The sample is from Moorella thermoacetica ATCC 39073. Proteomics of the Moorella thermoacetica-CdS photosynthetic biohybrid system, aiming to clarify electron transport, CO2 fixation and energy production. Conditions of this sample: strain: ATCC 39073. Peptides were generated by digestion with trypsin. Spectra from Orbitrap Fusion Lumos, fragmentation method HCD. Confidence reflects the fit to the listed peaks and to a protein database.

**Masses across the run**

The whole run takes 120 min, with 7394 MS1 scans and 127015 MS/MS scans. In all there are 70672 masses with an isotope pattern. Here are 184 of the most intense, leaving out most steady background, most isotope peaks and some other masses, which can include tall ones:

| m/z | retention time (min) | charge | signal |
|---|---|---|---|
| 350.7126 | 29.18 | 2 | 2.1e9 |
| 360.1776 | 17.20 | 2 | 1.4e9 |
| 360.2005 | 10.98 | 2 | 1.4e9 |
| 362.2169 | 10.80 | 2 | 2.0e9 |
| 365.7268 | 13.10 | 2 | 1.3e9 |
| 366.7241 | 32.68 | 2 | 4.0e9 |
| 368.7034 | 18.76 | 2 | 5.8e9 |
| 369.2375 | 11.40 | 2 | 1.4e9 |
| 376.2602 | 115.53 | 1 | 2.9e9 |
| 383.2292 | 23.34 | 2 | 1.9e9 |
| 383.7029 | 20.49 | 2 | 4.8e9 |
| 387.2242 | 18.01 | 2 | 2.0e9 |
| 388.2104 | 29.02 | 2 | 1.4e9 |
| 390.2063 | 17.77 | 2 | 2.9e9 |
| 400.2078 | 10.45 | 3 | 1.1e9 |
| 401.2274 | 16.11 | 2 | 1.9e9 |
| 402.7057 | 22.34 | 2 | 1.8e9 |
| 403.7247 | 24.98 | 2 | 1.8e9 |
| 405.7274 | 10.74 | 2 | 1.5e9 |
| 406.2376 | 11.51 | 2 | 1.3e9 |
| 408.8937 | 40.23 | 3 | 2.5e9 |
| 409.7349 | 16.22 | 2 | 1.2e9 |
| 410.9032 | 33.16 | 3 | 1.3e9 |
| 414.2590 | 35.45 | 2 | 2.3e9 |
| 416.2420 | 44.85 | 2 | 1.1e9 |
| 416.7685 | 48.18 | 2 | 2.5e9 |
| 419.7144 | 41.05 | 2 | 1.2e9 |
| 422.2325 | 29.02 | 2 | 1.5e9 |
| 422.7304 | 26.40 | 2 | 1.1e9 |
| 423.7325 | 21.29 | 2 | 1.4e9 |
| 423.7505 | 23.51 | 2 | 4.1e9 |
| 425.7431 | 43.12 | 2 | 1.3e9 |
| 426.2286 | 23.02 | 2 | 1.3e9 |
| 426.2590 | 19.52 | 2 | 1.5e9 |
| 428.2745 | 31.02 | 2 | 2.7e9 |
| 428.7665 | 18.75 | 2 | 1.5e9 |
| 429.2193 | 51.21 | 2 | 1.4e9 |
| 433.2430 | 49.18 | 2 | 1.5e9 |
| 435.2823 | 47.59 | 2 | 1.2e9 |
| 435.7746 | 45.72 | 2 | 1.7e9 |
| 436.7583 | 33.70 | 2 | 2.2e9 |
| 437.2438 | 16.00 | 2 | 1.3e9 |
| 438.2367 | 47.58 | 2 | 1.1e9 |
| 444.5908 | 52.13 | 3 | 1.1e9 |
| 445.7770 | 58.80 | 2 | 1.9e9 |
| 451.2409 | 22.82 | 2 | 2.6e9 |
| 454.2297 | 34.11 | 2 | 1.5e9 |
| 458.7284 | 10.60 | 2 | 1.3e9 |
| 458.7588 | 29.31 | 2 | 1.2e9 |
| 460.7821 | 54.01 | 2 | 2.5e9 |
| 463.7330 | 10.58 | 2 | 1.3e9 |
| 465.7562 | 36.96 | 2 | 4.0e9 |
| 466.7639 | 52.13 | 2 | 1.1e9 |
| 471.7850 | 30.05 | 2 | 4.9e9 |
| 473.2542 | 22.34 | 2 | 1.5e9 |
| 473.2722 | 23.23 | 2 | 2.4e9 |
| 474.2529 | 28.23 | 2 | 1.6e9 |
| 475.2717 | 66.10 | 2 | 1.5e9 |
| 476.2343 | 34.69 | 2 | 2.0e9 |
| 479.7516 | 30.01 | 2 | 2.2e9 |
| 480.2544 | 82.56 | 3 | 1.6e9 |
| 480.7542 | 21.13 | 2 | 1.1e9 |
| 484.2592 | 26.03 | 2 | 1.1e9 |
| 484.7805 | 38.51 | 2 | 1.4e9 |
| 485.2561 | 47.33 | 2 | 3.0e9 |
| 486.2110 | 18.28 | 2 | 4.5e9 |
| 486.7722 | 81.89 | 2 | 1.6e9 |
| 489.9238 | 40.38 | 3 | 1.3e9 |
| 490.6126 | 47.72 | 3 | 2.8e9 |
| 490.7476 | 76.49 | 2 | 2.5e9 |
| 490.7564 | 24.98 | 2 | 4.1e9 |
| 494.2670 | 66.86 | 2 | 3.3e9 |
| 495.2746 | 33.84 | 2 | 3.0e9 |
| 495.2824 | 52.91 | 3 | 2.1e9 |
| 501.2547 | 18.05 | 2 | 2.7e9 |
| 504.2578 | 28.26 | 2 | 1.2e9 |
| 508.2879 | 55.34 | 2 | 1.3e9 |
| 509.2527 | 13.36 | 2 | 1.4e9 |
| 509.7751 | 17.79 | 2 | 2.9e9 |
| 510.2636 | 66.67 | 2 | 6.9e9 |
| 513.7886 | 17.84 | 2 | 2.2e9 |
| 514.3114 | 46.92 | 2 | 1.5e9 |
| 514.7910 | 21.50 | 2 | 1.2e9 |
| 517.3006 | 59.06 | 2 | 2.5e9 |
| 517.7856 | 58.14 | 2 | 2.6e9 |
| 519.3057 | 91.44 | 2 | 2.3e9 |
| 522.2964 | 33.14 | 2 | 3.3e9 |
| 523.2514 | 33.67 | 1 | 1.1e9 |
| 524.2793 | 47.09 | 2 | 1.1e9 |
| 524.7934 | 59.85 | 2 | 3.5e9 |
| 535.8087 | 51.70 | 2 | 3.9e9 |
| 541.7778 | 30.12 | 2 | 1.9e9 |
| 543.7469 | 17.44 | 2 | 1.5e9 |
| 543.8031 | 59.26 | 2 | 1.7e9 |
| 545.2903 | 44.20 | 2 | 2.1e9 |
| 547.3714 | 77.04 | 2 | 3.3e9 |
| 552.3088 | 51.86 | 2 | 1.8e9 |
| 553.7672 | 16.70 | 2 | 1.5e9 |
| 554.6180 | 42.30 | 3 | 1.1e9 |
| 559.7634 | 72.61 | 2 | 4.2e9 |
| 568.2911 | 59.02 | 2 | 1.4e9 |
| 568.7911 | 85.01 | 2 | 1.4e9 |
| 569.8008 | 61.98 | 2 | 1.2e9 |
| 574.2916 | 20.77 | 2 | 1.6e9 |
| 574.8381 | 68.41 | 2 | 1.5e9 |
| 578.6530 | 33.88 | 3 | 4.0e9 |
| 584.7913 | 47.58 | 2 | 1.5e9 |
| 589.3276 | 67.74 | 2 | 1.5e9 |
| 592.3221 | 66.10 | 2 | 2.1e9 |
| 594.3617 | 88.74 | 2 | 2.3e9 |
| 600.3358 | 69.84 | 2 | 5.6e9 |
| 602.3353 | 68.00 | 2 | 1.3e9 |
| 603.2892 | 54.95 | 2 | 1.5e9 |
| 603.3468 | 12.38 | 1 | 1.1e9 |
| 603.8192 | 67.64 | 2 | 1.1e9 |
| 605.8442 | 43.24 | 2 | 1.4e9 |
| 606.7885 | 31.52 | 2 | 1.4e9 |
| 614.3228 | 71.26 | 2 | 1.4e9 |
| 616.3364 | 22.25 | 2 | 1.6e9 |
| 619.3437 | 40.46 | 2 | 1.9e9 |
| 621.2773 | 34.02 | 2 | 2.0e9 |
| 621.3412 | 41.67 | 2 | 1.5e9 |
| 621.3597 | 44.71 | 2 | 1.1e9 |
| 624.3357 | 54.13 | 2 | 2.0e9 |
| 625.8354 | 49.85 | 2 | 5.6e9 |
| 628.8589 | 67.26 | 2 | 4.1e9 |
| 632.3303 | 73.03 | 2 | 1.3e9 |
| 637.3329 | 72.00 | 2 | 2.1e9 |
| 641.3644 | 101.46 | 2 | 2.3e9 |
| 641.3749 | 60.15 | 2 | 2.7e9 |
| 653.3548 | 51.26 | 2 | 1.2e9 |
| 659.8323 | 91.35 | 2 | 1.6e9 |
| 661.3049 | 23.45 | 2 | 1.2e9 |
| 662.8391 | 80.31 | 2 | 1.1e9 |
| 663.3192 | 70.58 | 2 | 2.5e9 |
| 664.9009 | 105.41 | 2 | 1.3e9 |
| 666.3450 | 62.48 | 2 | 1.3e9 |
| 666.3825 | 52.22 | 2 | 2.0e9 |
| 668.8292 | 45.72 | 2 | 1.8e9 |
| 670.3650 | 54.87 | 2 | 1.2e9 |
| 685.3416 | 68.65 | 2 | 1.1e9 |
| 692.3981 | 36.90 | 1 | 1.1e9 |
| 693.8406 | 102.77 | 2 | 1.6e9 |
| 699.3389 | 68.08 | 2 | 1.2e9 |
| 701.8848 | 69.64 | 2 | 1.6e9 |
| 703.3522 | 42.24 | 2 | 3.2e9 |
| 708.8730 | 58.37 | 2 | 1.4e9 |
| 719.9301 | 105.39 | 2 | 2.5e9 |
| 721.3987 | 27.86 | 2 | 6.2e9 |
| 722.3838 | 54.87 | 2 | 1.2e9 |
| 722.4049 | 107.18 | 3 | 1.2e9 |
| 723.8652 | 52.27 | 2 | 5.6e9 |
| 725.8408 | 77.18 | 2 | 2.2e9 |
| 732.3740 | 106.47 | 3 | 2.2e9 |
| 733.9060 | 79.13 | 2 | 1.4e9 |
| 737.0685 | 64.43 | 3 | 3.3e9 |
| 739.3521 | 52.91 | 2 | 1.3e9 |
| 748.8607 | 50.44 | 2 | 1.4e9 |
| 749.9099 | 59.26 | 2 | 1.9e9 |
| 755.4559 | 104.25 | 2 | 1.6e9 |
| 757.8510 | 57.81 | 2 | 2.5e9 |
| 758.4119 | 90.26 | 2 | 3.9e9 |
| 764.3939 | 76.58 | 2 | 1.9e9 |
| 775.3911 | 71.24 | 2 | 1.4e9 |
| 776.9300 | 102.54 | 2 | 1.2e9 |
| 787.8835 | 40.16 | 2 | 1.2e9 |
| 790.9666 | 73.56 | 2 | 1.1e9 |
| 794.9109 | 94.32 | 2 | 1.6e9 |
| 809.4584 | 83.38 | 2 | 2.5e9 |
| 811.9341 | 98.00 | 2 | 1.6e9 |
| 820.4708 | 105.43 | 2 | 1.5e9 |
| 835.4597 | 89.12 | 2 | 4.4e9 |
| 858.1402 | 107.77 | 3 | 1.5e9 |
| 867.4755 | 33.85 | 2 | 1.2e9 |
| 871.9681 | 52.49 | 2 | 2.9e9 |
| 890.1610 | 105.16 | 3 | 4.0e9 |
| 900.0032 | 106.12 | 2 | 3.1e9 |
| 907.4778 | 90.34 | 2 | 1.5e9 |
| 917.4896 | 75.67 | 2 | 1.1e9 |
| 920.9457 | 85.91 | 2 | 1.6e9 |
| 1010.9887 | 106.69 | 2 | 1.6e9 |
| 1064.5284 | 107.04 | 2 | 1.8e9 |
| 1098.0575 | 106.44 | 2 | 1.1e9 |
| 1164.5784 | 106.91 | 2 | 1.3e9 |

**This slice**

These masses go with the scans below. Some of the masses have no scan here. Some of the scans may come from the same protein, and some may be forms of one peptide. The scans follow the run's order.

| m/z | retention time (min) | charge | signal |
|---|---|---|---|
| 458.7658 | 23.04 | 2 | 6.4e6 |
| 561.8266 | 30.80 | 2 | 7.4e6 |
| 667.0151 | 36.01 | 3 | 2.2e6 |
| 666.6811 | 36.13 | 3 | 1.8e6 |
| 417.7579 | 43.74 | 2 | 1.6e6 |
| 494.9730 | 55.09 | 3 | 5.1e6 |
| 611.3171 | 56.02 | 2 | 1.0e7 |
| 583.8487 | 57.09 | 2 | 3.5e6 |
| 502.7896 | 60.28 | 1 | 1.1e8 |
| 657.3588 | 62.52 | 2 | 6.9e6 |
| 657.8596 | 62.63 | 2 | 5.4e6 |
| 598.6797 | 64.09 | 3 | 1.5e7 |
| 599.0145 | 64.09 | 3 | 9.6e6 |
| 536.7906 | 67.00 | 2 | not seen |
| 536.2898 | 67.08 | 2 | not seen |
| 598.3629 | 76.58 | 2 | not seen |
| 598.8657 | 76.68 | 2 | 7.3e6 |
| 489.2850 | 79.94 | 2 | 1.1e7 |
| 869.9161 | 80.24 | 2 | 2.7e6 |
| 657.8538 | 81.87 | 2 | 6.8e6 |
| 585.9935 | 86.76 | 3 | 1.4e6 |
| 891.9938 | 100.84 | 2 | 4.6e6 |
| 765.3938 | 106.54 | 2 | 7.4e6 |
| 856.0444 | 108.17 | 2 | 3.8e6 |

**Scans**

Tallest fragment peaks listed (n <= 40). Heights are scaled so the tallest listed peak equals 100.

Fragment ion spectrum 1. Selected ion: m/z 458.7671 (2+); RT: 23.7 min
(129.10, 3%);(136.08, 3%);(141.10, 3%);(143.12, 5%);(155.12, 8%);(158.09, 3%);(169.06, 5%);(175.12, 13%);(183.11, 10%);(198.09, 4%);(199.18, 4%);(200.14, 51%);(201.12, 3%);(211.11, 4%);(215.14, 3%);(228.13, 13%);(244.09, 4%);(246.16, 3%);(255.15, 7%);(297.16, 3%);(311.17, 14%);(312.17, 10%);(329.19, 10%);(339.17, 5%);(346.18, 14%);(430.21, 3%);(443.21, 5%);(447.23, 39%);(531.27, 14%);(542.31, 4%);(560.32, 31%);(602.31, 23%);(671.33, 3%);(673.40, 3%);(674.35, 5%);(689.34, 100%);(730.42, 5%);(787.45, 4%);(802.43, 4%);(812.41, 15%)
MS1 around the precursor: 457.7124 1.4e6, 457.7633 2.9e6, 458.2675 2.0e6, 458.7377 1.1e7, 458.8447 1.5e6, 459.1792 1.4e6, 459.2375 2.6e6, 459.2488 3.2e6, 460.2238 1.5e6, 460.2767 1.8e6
Sequences that fit: {"VAAVAITDR at M+1": "less likely, 25%", "INYRPPR at M+1": "less likely, 5%"}
From: histidine kinase (Moth_1965, Q2RH26), if the peptide is right
Labelled peaks for the leading candidate: 143.12 a2; 158.09 y1-NH3; 175.12 y1

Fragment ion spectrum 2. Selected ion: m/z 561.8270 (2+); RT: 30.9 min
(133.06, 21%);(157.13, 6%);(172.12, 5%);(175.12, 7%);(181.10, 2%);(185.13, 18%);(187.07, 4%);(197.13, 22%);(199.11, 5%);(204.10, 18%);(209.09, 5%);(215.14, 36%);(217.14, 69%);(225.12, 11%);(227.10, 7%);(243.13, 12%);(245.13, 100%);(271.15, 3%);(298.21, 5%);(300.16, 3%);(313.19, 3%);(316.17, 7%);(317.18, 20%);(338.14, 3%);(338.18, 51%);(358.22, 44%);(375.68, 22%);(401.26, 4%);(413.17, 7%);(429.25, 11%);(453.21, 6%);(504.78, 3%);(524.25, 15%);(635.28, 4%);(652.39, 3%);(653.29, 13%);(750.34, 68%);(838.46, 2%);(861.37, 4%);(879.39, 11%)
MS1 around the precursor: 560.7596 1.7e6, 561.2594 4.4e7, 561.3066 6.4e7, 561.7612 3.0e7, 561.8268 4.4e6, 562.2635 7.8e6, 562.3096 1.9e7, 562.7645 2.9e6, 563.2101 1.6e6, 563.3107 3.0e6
Sequences that fit: {"LMHSPAVVLR": "about even, 45%", "LGLADHQVIR at M+1": "less likely, 10%"}
From: Polysaccharide pyruvyl transferase (Moth_0215, Q2RLY9), if the peptide is right
Labelled peaks for the leading candidate: 175.12 y1; 217.14 a2; 245.13 b2
Likely co-fragmented peptide: ELEPEADYR, charge 2, m/z 561.26; its peaks: 243.13 b2; 338.18 y2; 453.21 y3; 524.25 y4; 653.29 y5; 750.34 y6; 879.39 y7

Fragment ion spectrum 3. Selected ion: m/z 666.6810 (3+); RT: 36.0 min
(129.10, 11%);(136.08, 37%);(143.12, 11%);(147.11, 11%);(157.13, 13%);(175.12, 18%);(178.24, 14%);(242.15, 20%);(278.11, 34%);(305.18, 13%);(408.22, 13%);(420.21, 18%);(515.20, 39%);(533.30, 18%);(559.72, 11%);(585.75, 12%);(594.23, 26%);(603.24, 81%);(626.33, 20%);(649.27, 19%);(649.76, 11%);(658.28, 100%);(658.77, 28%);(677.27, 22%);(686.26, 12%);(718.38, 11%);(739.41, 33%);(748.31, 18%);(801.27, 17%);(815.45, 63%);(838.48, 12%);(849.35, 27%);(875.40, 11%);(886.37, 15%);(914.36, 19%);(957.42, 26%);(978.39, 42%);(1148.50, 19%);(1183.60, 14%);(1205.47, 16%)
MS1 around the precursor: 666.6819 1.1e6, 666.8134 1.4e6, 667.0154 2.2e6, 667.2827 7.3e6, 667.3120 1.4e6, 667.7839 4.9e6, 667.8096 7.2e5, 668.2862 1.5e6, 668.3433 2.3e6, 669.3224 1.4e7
Sequences that fit: {"RPSGEVLVESEPNASVTAR": "highly likely, 90%"}
From: DUF1385 domain-containing protein (Moth_2398, Q2RFV9)
Labelled peaks: 175.12 y1; 408.22 y8++; 533.30 y5; 626.33 b6; 718.38 y7; 739.41 b7; 815.45 y8; 838.48 b8; 1183.60 b11

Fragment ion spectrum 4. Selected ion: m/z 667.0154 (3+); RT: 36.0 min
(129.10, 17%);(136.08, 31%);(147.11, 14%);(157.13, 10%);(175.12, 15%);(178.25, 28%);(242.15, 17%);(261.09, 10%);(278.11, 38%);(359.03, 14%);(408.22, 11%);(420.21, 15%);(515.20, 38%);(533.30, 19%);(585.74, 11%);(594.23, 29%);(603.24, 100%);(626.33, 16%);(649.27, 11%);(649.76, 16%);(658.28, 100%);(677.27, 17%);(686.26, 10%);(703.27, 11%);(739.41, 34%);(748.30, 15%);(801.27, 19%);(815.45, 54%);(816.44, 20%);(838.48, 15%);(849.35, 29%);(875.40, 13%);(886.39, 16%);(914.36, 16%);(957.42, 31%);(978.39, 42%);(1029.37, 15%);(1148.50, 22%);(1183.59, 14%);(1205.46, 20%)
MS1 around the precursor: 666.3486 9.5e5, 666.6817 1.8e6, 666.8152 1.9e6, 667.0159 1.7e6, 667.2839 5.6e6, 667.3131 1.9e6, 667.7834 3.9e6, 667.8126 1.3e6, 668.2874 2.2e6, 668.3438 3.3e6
Sequences that fit: {"RPSGEVLVESEPNASVTAR at M+1": "highly likely, 90%"}
From: DUF1385 domain-containing protein (Moth_2398, Q2RFV9)
Labelled peaks: 175.12 y1; 408.22 y8++; 533.30 y5; 626.33 b6; 739.41 b7; 815.45 y8; 838.48 b8; 1183.59 b11

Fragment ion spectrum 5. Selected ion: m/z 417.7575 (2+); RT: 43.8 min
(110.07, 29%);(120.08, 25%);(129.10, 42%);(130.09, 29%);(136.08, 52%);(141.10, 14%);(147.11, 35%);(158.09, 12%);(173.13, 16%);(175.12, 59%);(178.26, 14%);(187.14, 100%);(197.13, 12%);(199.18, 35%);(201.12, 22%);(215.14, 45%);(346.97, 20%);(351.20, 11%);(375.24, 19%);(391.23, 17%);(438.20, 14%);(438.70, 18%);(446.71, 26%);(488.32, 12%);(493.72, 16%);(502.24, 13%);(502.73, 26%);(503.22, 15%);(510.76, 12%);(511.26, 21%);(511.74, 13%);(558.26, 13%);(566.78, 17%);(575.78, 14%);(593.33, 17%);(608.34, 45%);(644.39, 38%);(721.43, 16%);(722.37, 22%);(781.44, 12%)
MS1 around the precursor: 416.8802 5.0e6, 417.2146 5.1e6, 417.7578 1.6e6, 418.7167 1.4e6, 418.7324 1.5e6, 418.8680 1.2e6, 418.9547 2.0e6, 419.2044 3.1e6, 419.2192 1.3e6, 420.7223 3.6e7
Sequences that fit: {"IIFNSIK": "almost certain, 98%"}
From: histidine kinase (Moth_1965, Q2RH26)
Labelled peaks: 120.08 immonium F; 129.10 y1-H2O; 130.09 y1-NH3; 147.11 y1; 199.18 a2; 608.34 y5; 721.43 y6

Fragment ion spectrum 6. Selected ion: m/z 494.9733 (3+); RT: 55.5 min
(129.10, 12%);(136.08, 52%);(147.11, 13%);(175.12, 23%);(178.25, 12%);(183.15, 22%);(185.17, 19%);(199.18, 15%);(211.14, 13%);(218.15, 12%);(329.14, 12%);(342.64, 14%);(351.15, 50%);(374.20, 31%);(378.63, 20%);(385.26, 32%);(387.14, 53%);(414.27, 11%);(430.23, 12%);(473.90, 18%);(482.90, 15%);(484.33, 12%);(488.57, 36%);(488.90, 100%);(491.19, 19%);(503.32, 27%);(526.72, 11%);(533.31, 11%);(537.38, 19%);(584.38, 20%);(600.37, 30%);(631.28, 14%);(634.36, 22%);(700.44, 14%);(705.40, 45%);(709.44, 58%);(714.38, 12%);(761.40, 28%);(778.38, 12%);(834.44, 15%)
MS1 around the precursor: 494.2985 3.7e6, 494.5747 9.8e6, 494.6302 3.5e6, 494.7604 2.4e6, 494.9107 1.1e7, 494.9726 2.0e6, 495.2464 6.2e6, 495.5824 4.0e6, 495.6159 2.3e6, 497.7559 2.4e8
Sequences that fit: {"KPVIVYAQGLGPLK": "highly likely, 90%"}
From: Polysaccharide pyruvyl transferase (Moth_0215, Q2RLY9)
Labelled peaks: 129.10 y1-H2O; 136.08 immonium Y; 147.11 y1; 211.14 b4-NH3++; 414.27 y4; 537.38 b5; 584.38 y6; 700.44 b6

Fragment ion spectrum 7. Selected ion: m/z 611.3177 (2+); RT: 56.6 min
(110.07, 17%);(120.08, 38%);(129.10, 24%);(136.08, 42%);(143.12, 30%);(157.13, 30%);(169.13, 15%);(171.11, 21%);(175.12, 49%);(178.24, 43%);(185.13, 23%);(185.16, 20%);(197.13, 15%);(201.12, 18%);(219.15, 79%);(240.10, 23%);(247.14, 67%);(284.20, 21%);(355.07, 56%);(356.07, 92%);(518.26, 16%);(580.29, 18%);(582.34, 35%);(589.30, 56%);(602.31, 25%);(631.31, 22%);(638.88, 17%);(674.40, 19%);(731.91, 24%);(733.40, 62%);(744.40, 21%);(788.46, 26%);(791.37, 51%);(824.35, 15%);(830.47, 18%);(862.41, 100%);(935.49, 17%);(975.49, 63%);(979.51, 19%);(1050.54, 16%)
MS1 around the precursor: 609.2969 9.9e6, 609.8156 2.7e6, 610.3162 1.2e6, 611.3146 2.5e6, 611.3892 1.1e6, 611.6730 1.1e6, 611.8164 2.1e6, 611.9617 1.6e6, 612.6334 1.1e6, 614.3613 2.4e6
Sequences that fit: {"VFIASWNQEK": "highly likely, 90%"}
From: TOPRIM (Moth_0358, Q2RLJ7)
Labelled peaks: 120.08 immonium F; 129.10 y1-H2O; 219.15 a2; 247.14 b2; 518.26 y4; 602.31 precursor-H2O++; 791.37 y6; 862.41 y7; 975.49 y8

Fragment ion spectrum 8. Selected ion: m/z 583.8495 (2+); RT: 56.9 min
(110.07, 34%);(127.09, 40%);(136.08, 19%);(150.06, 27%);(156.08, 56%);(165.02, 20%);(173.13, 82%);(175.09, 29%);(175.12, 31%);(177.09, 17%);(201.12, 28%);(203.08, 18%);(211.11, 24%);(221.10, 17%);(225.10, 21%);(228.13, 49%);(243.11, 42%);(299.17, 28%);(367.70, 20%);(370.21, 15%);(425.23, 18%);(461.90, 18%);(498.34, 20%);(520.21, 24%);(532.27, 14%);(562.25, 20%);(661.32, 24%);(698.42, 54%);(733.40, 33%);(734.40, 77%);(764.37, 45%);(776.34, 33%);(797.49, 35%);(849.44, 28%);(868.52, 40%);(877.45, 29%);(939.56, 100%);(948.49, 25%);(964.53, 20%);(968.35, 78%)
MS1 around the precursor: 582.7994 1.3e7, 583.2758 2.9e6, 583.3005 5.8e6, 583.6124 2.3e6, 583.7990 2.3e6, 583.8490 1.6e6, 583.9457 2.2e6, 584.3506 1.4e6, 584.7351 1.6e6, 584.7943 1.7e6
Sequences that fit: {"VQAAVAELRPL": "almost certain, 99%"}
From: Polysaccharide pyruvyl transferase (Moth_0215, Q2RLY9)
Labelled peaks: 211.11 b2-NH3; 228.13 b2; 299.17 b3; 370.21 b4; 498.34 y4; 698.42 y6; 797.49 y7; 868.52 y8; 939.56 y9

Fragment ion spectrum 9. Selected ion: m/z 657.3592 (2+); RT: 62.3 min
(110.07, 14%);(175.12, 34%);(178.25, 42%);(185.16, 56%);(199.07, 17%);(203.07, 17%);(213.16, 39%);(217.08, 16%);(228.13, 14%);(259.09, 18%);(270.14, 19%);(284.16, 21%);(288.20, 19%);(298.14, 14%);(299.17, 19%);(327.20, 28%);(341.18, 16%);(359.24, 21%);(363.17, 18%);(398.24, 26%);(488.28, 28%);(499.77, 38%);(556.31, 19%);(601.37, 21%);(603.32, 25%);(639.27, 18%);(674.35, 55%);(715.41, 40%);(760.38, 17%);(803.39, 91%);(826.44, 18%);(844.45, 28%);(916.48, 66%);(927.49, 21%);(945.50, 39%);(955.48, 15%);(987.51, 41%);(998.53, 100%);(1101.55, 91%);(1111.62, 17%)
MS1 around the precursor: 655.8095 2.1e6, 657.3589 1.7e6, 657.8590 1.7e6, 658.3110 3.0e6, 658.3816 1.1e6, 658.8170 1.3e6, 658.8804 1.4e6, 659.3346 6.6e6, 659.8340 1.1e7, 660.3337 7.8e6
Sequences that fit: {"VINALEAGEELR": "almost certain, 99%"}
From: DUF1385 domain-containing protein (Moth_2398, Q2RFV9)
Labelled peaks: 175.12 y1; 185.16 a2; 213.16 b2; 228.13 internal IN; 259.09 internal EE; 288.20 y2; 299.17 internal INA; 327.20 b3; 398.24 b4; 603.32 y5; 674.35 y6; 803.39 y7; 916.48 y8; 987.51 y9; 1101.55 y10

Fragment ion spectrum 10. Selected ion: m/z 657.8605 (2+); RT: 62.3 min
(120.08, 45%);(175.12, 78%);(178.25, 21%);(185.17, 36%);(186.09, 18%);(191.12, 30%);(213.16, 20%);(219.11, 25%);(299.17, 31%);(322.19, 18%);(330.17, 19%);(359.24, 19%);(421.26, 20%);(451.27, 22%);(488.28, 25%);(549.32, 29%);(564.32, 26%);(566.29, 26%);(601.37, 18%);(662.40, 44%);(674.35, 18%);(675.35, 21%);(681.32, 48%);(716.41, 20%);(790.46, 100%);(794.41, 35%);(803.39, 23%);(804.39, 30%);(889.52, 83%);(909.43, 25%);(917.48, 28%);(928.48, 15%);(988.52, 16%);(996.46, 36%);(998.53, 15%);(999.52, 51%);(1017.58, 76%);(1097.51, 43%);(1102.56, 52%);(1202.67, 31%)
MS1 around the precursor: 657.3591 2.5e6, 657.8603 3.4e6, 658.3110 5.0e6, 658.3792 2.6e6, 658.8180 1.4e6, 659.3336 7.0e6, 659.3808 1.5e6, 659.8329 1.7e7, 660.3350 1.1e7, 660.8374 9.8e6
Sequences that fit: {"VINALEAGEELR at M+1": "about even, 55%"}
From: DUF1385 domain-containing protein (Moth_2398, Q2RFV9), if the peptide is right
Labelled peaks: 175.12 y1; 185.17 a2; 213.16 b2; 674.35 y6; 675.35 y6 isotope; 803.39 y7; 804.39 y7 isotope

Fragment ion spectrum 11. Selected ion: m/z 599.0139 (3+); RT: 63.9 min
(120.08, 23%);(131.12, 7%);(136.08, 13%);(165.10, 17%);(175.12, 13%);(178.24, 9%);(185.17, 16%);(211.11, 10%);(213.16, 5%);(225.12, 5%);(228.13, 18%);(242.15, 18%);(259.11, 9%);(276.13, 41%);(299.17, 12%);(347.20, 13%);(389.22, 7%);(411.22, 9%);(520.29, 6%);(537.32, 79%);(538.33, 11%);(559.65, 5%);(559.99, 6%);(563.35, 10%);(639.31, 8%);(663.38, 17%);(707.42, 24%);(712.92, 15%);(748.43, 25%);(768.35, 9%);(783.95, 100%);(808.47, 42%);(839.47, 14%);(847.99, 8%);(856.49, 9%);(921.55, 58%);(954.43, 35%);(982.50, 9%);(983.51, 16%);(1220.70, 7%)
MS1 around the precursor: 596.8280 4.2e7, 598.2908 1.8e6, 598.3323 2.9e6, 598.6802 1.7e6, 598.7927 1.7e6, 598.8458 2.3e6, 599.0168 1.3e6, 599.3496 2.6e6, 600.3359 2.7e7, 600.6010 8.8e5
Sequences that fit: {"VQAAVAELRPLALDTAR at M+1": "almost certain, 99%"}
From: Polysaccharide pyruvyl transferase (Moth_0215, Q2RLY9)
Labelled peaks: 165.10 y3-H2O++; 175.12 y1; 211.11 b2-NH3; 228.13 b2; 242.15 internal AAV; 299.17 b3; 347.20 y3; 563.35 y10++; 663.38 y12++; 712.92 y13++; 748.43 y14++; 783.95 y15++; 839.47 y8-NH3; 847.99 y16++; 856.49 y8

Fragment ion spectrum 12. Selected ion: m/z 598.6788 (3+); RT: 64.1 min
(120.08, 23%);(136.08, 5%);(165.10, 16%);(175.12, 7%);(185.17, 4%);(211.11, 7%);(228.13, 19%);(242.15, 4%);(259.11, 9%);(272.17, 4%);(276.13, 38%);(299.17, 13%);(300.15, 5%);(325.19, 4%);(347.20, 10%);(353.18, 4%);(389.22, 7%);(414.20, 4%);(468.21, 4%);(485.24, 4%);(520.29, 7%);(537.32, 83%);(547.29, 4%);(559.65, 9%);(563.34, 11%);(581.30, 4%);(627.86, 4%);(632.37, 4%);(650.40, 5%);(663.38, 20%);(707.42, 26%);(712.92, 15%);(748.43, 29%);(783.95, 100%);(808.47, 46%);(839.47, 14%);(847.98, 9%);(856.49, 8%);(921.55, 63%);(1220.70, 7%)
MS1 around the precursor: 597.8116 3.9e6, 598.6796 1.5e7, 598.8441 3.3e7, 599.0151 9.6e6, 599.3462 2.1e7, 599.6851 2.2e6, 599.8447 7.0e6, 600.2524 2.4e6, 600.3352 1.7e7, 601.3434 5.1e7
Sequences that fit: {"VQAAVAELRPLALDTAR": "almost certain, 99%"}
From: Polysaccharide pyruvyl transferase (Moth_0215, Q2RLY9)
Labelled peaks: 165.10 y3-H2O++; 175.12 y1; 211.11 b2-NH3; 228.13 b2; 242.15 internal AAV; 299.17 b3; 300.15 internal VAE; 347.20 y3; 353.18 b4-NH3; 563.34 y10++; 627.86 y11++; 663.38 y12++; 712.92 y13++; 748.43 y14++; 783.95 y15++; 839.47 y8-NH3; 847.98 y16++; 856.49 y8
Likely co-fragmented peptide: FQLTGIPPAPR, charge 2, m/z 598.84; its peaks: 272.17 y2; 276.13 b2; 389.22 b3; 537.32 y5; 547.29 b5; 650.40 y6; 707.42 y7; 808.47 y8; 921.55 y9

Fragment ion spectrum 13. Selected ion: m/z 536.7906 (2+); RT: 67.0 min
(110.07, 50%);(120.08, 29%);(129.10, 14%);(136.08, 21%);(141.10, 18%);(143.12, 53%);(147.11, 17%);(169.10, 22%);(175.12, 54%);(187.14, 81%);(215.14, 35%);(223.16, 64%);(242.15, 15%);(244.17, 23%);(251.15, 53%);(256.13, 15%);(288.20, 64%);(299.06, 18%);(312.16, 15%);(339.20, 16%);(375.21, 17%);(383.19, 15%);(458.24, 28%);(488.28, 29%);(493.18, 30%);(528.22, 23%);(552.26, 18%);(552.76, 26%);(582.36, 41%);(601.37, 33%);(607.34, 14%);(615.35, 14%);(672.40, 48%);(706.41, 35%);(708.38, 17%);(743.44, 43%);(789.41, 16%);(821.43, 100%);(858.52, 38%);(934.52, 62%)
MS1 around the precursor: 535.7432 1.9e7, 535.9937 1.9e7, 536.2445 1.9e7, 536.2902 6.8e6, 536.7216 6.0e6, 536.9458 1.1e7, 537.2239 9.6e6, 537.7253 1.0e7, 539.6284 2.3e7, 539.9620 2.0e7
Sequences that fit: {"HLDVFWVR at M+1": "almost certain, 99%"}
From: DUF1385 domain-containing protein (Moth_2398, Q2RFV9)
Labelled peaks: 110.07 immonium H; 120.08 immonium F; 175.12 y1; 223.16 a2; 251.15 b2; 607.34 y4; 706.41 y5; 821.43 y6; 934.52 y7

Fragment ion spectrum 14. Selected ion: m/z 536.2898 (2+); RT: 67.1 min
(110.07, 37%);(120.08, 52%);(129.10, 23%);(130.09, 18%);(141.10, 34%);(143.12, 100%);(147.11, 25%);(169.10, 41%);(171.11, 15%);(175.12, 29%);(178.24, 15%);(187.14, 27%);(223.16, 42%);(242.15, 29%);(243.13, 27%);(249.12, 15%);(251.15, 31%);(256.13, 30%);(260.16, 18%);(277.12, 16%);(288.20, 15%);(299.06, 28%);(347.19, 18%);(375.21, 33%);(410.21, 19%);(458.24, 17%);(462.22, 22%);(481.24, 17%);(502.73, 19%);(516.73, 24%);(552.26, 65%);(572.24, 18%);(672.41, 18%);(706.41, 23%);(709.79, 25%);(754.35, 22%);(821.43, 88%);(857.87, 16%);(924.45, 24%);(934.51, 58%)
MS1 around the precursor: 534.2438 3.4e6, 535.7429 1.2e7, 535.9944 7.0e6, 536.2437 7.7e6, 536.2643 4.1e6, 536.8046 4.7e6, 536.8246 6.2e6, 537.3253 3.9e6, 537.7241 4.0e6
Sequences that fit: {"HLDVFWVR": "almost certain, 98%"}
From: DUF1385 domain-containing protein (Moth_2398, Q2RFV9)
Labelled peaks: 110.07 immonium H; 120.08 immonium F; 175.12 y1; 223.16 a2; 251.15 b2; 706.41 y5; 821.43 y6; 934.51 y7

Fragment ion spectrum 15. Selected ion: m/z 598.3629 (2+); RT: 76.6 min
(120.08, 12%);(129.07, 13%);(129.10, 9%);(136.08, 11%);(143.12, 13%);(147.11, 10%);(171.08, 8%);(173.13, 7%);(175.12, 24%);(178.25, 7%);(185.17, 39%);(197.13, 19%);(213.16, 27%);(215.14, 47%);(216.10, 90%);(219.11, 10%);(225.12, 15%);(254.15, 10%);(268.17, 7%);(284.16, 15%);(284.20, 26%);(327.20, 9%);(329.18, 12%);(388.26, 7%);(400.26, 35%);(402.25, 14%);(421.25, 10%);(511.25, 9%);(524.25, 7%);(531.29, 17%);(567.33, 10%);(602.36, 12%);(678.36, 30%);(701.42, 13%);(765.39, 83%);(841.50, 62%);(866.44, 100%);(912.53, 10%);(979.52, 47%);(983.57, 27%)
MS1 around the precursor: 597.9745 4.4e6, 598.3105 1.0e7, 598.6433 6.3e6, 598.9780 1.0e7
Sequences that fit: {"VIAAPGLWLQK": "almost certain, 99%"}
From: DUF1385 domain-containing protein (Moth_2398, Q2RFV9)
Labelled peaks: 129.10 y1-H2O; 147.11 y1; 185.17 a2; 213.16 b2; 268.17 internal PGL; 284.20 b3; 388.26 y3; 421.25 y7++; 567.33 internal PGLWL; 841.50 y7; 912.53 y8; 983.57 y9

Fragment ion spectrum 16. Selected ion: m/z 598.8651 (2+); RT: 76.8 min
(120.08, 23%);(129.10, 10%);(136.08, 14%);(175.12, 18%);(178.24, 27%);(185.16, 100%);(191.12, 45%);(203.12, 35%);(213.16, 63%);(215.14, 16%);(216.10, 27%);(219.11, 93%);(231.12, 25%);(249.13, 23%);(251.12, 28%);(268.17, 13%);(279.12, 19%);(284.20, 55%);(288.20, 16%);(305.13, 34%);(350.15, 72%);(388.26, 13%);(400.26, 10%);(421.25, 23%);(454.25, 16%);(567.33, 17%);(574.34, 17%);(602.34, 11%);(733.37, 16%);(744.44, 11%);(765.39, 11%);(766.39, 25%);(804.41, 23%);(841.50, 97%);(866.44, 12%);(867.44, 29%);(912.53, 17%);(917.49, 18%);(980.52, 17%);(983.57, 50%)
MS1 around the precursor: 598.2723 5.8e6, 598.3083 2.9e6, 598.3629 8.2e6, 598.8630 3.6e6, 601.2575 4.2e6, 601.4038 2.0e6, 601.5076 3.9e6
Sequences that fit: {"VIAAPGLWLQK at M+1": "almost certain, 99%"}
From: DUF1385 domain-containing protein (Moth_2398, Q2RFV9)
Labelled peaks: 129.10 y1-H2O; 185.16 a2; 213.16 b2; 268.17 internal PGL; 284.20 b3; 388.26 y3; 421.25 y7++; 454.25 internal PGLW; 567.33 internal PGLWL; 574.34 y4; 744.44 y6; 841.50 y7; 912.53 y8; 983.57 y9

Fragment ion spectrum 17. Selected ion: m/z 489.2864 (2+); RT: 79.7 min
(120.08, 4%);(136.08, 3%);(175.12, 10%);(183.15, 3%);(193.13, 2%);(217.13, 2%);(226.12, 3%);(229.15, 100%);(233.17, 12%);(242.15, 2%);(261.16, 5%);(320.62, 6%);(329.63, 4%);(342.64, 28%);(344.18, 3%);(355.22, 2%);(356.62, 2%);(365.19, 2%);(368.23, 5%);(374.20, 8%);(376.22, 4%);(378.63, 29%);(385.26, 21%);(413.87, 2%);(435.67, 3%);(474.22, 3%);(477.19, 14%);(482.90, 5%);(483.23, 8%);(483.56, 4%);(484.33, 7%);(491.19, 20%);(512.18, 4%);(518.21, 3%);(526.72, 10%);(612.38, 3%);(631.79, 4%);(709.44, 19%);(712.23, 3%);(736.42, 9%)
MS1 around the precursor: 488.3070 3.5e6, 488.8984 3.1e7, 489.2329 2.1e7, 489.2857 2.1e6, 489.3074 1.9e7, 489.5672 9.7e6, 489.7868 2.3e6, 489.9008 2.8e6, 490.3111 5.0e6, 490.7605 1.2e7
Sequences that fit: {"LQFLIGMR": "highly likely, 90%"}
From: Polysaccharide pyruvyl transferase (Moth_0215, Q2RLY9)
Labelled peaks: 120.08 immonium F; 175.12 y1; 242.15 b2; 736.42 y6

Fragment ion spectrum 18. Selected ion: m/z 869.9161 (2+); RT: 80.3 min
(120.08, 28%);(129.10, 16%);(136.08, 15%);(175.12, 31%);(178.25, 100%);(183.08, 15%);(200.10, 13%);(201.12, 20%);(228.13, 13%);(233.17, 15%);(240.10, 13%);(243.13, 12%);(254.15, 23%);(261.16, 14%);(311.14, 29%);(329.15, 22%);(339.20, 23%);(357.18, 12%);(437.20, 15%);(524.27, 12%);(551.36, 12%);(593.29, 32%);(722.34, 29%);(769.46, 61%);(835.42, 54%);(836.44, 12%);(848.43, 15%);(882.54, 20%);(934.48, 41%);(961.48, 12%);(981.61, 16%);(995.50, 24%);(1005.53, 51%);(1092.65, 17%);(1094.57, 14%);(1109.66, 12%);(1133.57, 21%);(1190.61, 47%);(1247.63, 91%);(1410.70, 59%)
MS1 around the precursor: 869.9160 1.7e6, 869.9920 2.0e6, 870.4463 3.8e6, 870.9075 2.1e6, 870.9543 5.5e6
Sequences that fit: {"EAQYGGQAVIEGVMMR": "almost certain, 99%"}
From: DUF1385 domain-containing protein (Moth_2398, Q2RFV9)
Labelled peaks: 136.08 immonium Y; 175.12 y1; 183.08 b2-H2O; 200.10 internal AQ; 243.13 internal IE; 311.14 b3-H2O; 329.15 b3; 437.20 y3; 593.29 y5; 722.34 y6; 835.42 y7; 934.48 y8; 1005.53 y9; 1133.57 y10; 1190.61 y11; 1247.63 y12; 1410.70 y13

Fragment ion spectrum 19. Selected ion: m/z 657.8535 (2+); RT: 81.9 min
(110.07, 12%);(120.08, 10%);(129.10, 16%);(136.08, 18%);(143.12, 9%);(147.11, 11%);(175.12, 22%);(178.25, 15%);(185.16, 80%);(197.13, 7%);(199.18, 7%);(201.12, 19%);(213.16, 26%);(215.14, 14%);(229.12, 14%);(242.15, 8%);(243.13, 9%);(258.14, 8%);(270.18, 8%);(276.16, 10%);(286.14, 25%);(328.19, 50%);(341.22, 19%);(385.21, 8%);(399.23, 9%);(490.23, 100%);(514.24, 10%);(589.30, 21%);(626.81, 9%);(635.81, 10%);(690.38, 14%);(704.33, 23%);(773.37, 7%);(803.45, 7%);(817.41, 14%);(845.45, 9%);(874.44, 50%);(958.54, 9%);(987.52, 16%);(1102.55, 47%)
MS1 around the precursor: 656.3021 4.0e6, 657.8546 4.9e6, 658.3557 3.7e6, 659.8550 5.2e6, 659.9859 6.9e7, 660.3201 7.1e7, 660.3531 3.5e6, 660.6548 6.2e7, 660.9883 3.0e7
Sequences that fit: {"VIN(deam)ALEAGEELR": "less likely, 30%"}
From: DUF1385 domain-containing protein (Moth_2398, Q2RFV9), if the peptide is right
Labelled peaks: 175.12 y1; 185.16 a2; 213.16 b2; 328.19 b3; 385.21 internal ALEA; 399.23 b4; 1102.55 y10

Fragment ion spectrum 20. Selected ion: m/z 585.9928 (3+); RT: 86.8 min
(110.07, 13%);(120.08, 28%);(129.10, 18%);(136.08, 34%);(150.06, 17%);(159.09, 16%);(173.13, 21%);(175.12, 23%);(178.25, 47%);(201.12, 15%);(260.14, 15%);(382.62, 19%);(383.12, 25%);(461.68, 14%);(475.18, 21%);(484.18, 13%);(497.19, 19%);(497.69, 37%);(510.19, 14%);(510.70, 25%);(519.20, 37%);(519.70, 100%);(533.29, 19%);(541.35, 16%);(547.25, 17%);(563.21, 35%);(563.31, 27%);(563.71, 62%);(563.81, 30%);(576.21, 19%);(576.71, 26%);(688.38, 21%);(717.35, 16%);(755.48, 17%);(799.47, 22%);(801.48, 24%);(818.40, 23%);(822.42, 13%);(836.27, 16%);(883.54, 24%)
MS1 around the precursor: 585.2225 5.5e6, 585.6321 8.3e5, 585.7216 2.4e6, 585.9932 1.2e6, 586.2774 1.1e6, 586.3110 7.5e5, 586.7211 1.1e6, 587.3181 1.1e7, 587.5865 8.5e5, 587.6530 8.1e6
Sequences that fit: {"GLAHLFSTQLELAEVK": "about even, 60%"}
From: histidine kinase (Moth_1965, Q2RH26), if the peptide is right
Labelled peaks: 110.07 immonium H; 120.08 immonium F; 129.10 y1-H2O; 688.38 y6; 801.48 y7

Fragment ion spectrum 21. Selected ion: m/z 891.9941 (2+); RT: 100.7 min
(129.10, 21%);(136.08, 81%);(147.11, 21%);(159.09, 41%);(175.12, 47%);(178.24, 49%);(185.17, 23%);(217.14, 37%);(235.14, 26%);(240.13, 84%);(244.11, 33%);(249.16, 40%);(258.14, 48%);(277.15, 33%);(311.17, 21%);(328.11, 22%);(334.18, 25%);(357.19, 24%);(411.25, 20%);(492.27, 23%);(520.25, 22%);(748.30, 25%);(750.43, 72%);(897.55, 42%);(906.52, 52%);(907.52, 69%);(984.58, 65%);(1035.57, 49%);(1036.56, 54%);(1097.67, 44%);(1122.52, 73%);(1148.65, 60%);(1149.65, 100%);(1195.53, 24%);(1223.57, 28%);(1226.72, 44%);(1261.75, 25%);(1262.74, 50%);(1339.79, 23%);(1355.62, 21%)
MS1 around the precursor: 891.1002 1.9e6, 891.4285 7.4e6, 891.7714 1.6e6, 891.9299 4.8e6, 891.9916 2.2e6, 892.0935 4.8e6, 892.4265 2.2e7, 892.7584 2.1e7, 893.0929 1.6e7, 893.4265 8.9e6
Sequences that fit: {"WEQLELSGPVIGISVR": "highly likely, 90%"}
From: Polysaccharide pyruvyl transferase (Moth_0215, Q2RLY9)
Labelled peaks: 159.09 immonium W; 175.12 y1; 897.55 y9; 984.58 y10; 1097.67 y11; 1226.72 y12; 1339.79 y13

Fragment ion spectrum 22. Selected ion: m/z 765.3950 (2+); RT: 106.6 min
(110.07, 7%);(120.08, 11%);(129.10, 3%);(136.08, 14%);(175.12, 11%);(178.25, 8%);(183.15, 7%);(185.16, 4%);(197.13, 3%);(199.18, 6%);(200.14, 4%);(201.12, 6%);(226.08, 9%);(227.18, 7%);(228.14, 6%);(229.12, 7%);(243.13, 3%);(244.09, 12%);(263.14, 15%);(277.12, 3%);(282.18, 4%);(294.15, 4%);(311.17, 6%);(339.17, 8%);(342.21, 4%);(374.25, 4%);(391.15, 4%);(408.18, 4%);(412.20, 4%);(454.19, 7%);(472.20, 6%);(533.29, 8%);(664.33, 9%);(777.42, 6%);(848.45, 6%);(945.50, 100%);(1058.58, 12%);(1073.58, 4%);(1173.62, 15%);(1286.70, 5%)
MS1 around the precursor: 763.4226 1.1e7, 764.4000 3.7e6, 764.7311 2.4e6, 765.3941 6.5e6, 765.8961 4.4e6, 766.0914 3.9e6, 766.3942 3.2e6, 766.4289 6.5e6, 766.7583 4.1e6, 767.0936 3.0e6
Sequences that fit: {"ENLDLPALMGLMGR": "almost certain, 99%"}
From: Polysaccharide pyruvyl transferase (Moth_0215, Q2RLY9)
Labelled peaks: 175.12 y1; 200.14 internal NL-CO; 201.12 internal LD-CO; 226.08 b2-H2O; 228.14 internal NL; 229.12 internal LD; 244.09 b2; 282.18 internal LPA; 339.17 b3-H2O; 342.21 internal LDL; 454.19 b4-H2O; 472.20 b4; 533.29 y5; 664.33 y6; 777.42 y7; 848.45 y8; 945.50 y9; 1058.58 y10; 1173.62 y11; 1286.70 y12

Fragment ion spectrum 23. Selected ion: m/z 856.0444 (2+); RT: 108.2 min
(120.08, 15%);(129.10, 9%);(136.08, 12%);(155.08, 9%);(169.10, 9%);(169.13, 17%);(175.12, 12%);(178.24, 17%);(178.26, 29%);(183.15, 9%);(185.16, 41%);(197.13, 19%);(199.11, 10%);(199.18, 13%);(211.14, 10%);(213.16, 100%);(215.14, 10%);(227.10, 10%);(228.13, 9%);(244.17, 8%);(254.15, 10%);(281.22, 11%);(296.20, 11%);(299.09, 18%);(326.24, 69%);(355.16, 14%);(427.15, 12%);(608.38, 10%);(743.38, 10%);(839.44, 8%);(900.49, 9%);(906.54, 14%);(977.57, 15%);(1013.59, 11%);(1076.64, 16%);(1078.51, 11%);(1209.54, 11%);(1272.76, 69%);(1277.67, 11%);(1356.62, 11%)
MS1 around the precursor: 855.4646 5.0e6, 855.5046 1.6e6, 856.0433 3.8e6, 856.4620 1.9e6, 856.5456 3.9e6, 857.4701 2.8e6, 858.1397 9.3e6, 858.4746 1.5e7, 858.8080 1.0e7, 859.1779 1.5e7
Sequences that fit: {"LVLLPVVAGLAYELLK": "highly likely, 90%"}
From: DUF1385 domain-containing protein (Moth_2398, Q2RFV9)
Labelled peaks: 129.10 y1-H2O; 136.08 immonium Y; 169.13 internal PV-CO; 183.15 internal LP-CO; 185.16 a2; 197.13 internal PV; 211.14 internal LP; 213.16 b2; 228.13 internal VAG; 296.20 internal PVV; 326.24 b3; 906.54 y8; 977.57 y9; 1076.64 y10; 1272.76 y12

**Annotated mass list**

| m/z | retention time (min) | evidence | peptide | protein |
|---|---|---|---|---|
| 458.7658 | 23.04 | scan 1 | VAAVAITDR at M+1 (only a guess) | histidine kinase (Q2RH26), if the peptide is right |
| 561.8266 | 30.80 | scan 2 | LMHSPAVVLR (only a guess) | Polysaccharide pyruvyl transferase (Q2RLY9), if the peptide is right |
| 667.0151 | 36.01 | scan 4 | RPSGEVLVESEPNASVTAR at M+1 | DUF1385 domain-containing protein (Q2RFV9) |
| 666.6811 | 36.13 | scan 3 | RPSGEVLVESEPNASVTAR | DUF1385 domain-containing protein (Q2RFV9) |
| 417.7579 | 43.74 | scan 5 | IIFNSIK | histidine kinase (Q2RH26) |
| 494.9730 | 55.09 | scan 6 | KPVIVYAQGLGPLK | Polysaccharide pyruvyl transferase (Q2RLY9) |
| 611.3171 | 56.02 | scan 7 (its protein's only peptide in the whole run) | VFIASWNQEK | TOPRIM (Q2RLJ7) (rests on one peptide) |
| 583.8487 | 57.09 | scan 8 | VQAAVAELRPL | Polysaccharide pyruvyl transferase (Q2RLY9) |
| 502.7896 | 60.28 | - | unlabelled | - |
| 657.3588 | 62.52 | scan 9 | VINALEAGEELR | DUF1385 domain-containing protein (Q2RFV9) |
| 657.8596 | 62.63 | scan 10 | VINALEAGEELR at M+1 (uncertain) | DUF1385 domain-containing protein (Q2RFV9), if the peptide is right |
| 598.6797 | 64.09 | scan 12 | VQAAVAELRPLALDTAR | Polysaccharide pyruvyl transferase (Q2RLY9) |
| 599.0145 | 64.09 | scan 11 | VQAAVAELRPLALDTAR at M+1 | Polysaccharide pyruvyl transferase (Q2RLY9) |
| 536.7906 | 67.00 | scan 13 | HLDVFWVR at M+1 | DUF1385 domain-containing protein (Q2RFV9) |
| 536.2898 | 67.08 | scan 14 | HLDVFWVR | DUF1385 domain-containing protein (Q2RFV9) |
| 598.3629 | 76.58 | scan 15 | VIAAPGLWLQK | DUF1385 domain-containing protein (Q2RFV9) |
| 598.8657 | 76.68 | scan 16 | VIAAPGLWLQK at M+1 | DUF1385 domain-containing protein (Q2RFV9) |
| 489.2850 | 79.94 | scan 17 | LQFLIGMR | Polysaccharide pyruvyl transferase (Q2RLY9) |
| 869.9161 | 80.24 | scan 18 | EAQYGGQAVIEGVMMR | DUF1385 domain-containing protein (Q2RFV9) |
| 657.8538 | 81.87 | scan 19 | VIN(deam)ALEAGEELR (only a guess) | DUF1385 domain-containing protein (Q2RFV9), if the peptide is right |
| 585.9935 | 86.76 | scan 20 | GLAHLFSTQLELAEVK (uncertain) | histidine kinase (Q2RH26), if the peptide is right |
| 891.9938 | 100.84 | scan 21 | WEQLELSGPVIGISVR | Polysaccharide pyruvyl transferase (Q2RLY9) |
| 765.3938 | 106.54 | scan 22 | ENLDLPALMGLMGR | Polysaccharide pyruvyl transferase (Q2RLY9) |
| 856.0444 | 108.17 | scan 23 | LVLLPVVAGLAYELLK | DUF1385 domain-containing protein (Q2RFV9) |

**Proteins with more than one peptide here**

- Scans 3, 4, 9, 13, 14, 15, 16, 18 and 23: 6 peptides of DUF1385 domain-containing protein (Moth_2398, Q2RFV9). These scans cover residues 22-37, 48-66, 185-196, 242-257 and 262-280 of its 318 residues. Scans 10 and 19 may belong here too.
- Scans 6, 8, 11, 12, 17, 21 and 22: 6 peptides of Polysaccharide pyruvyl transferase (Moth_0215, Q2RLY9). These scans cover residues 106-119, 182-197, 253-274 and 338-354 of its 366 residues. Scan 2 may belong here too.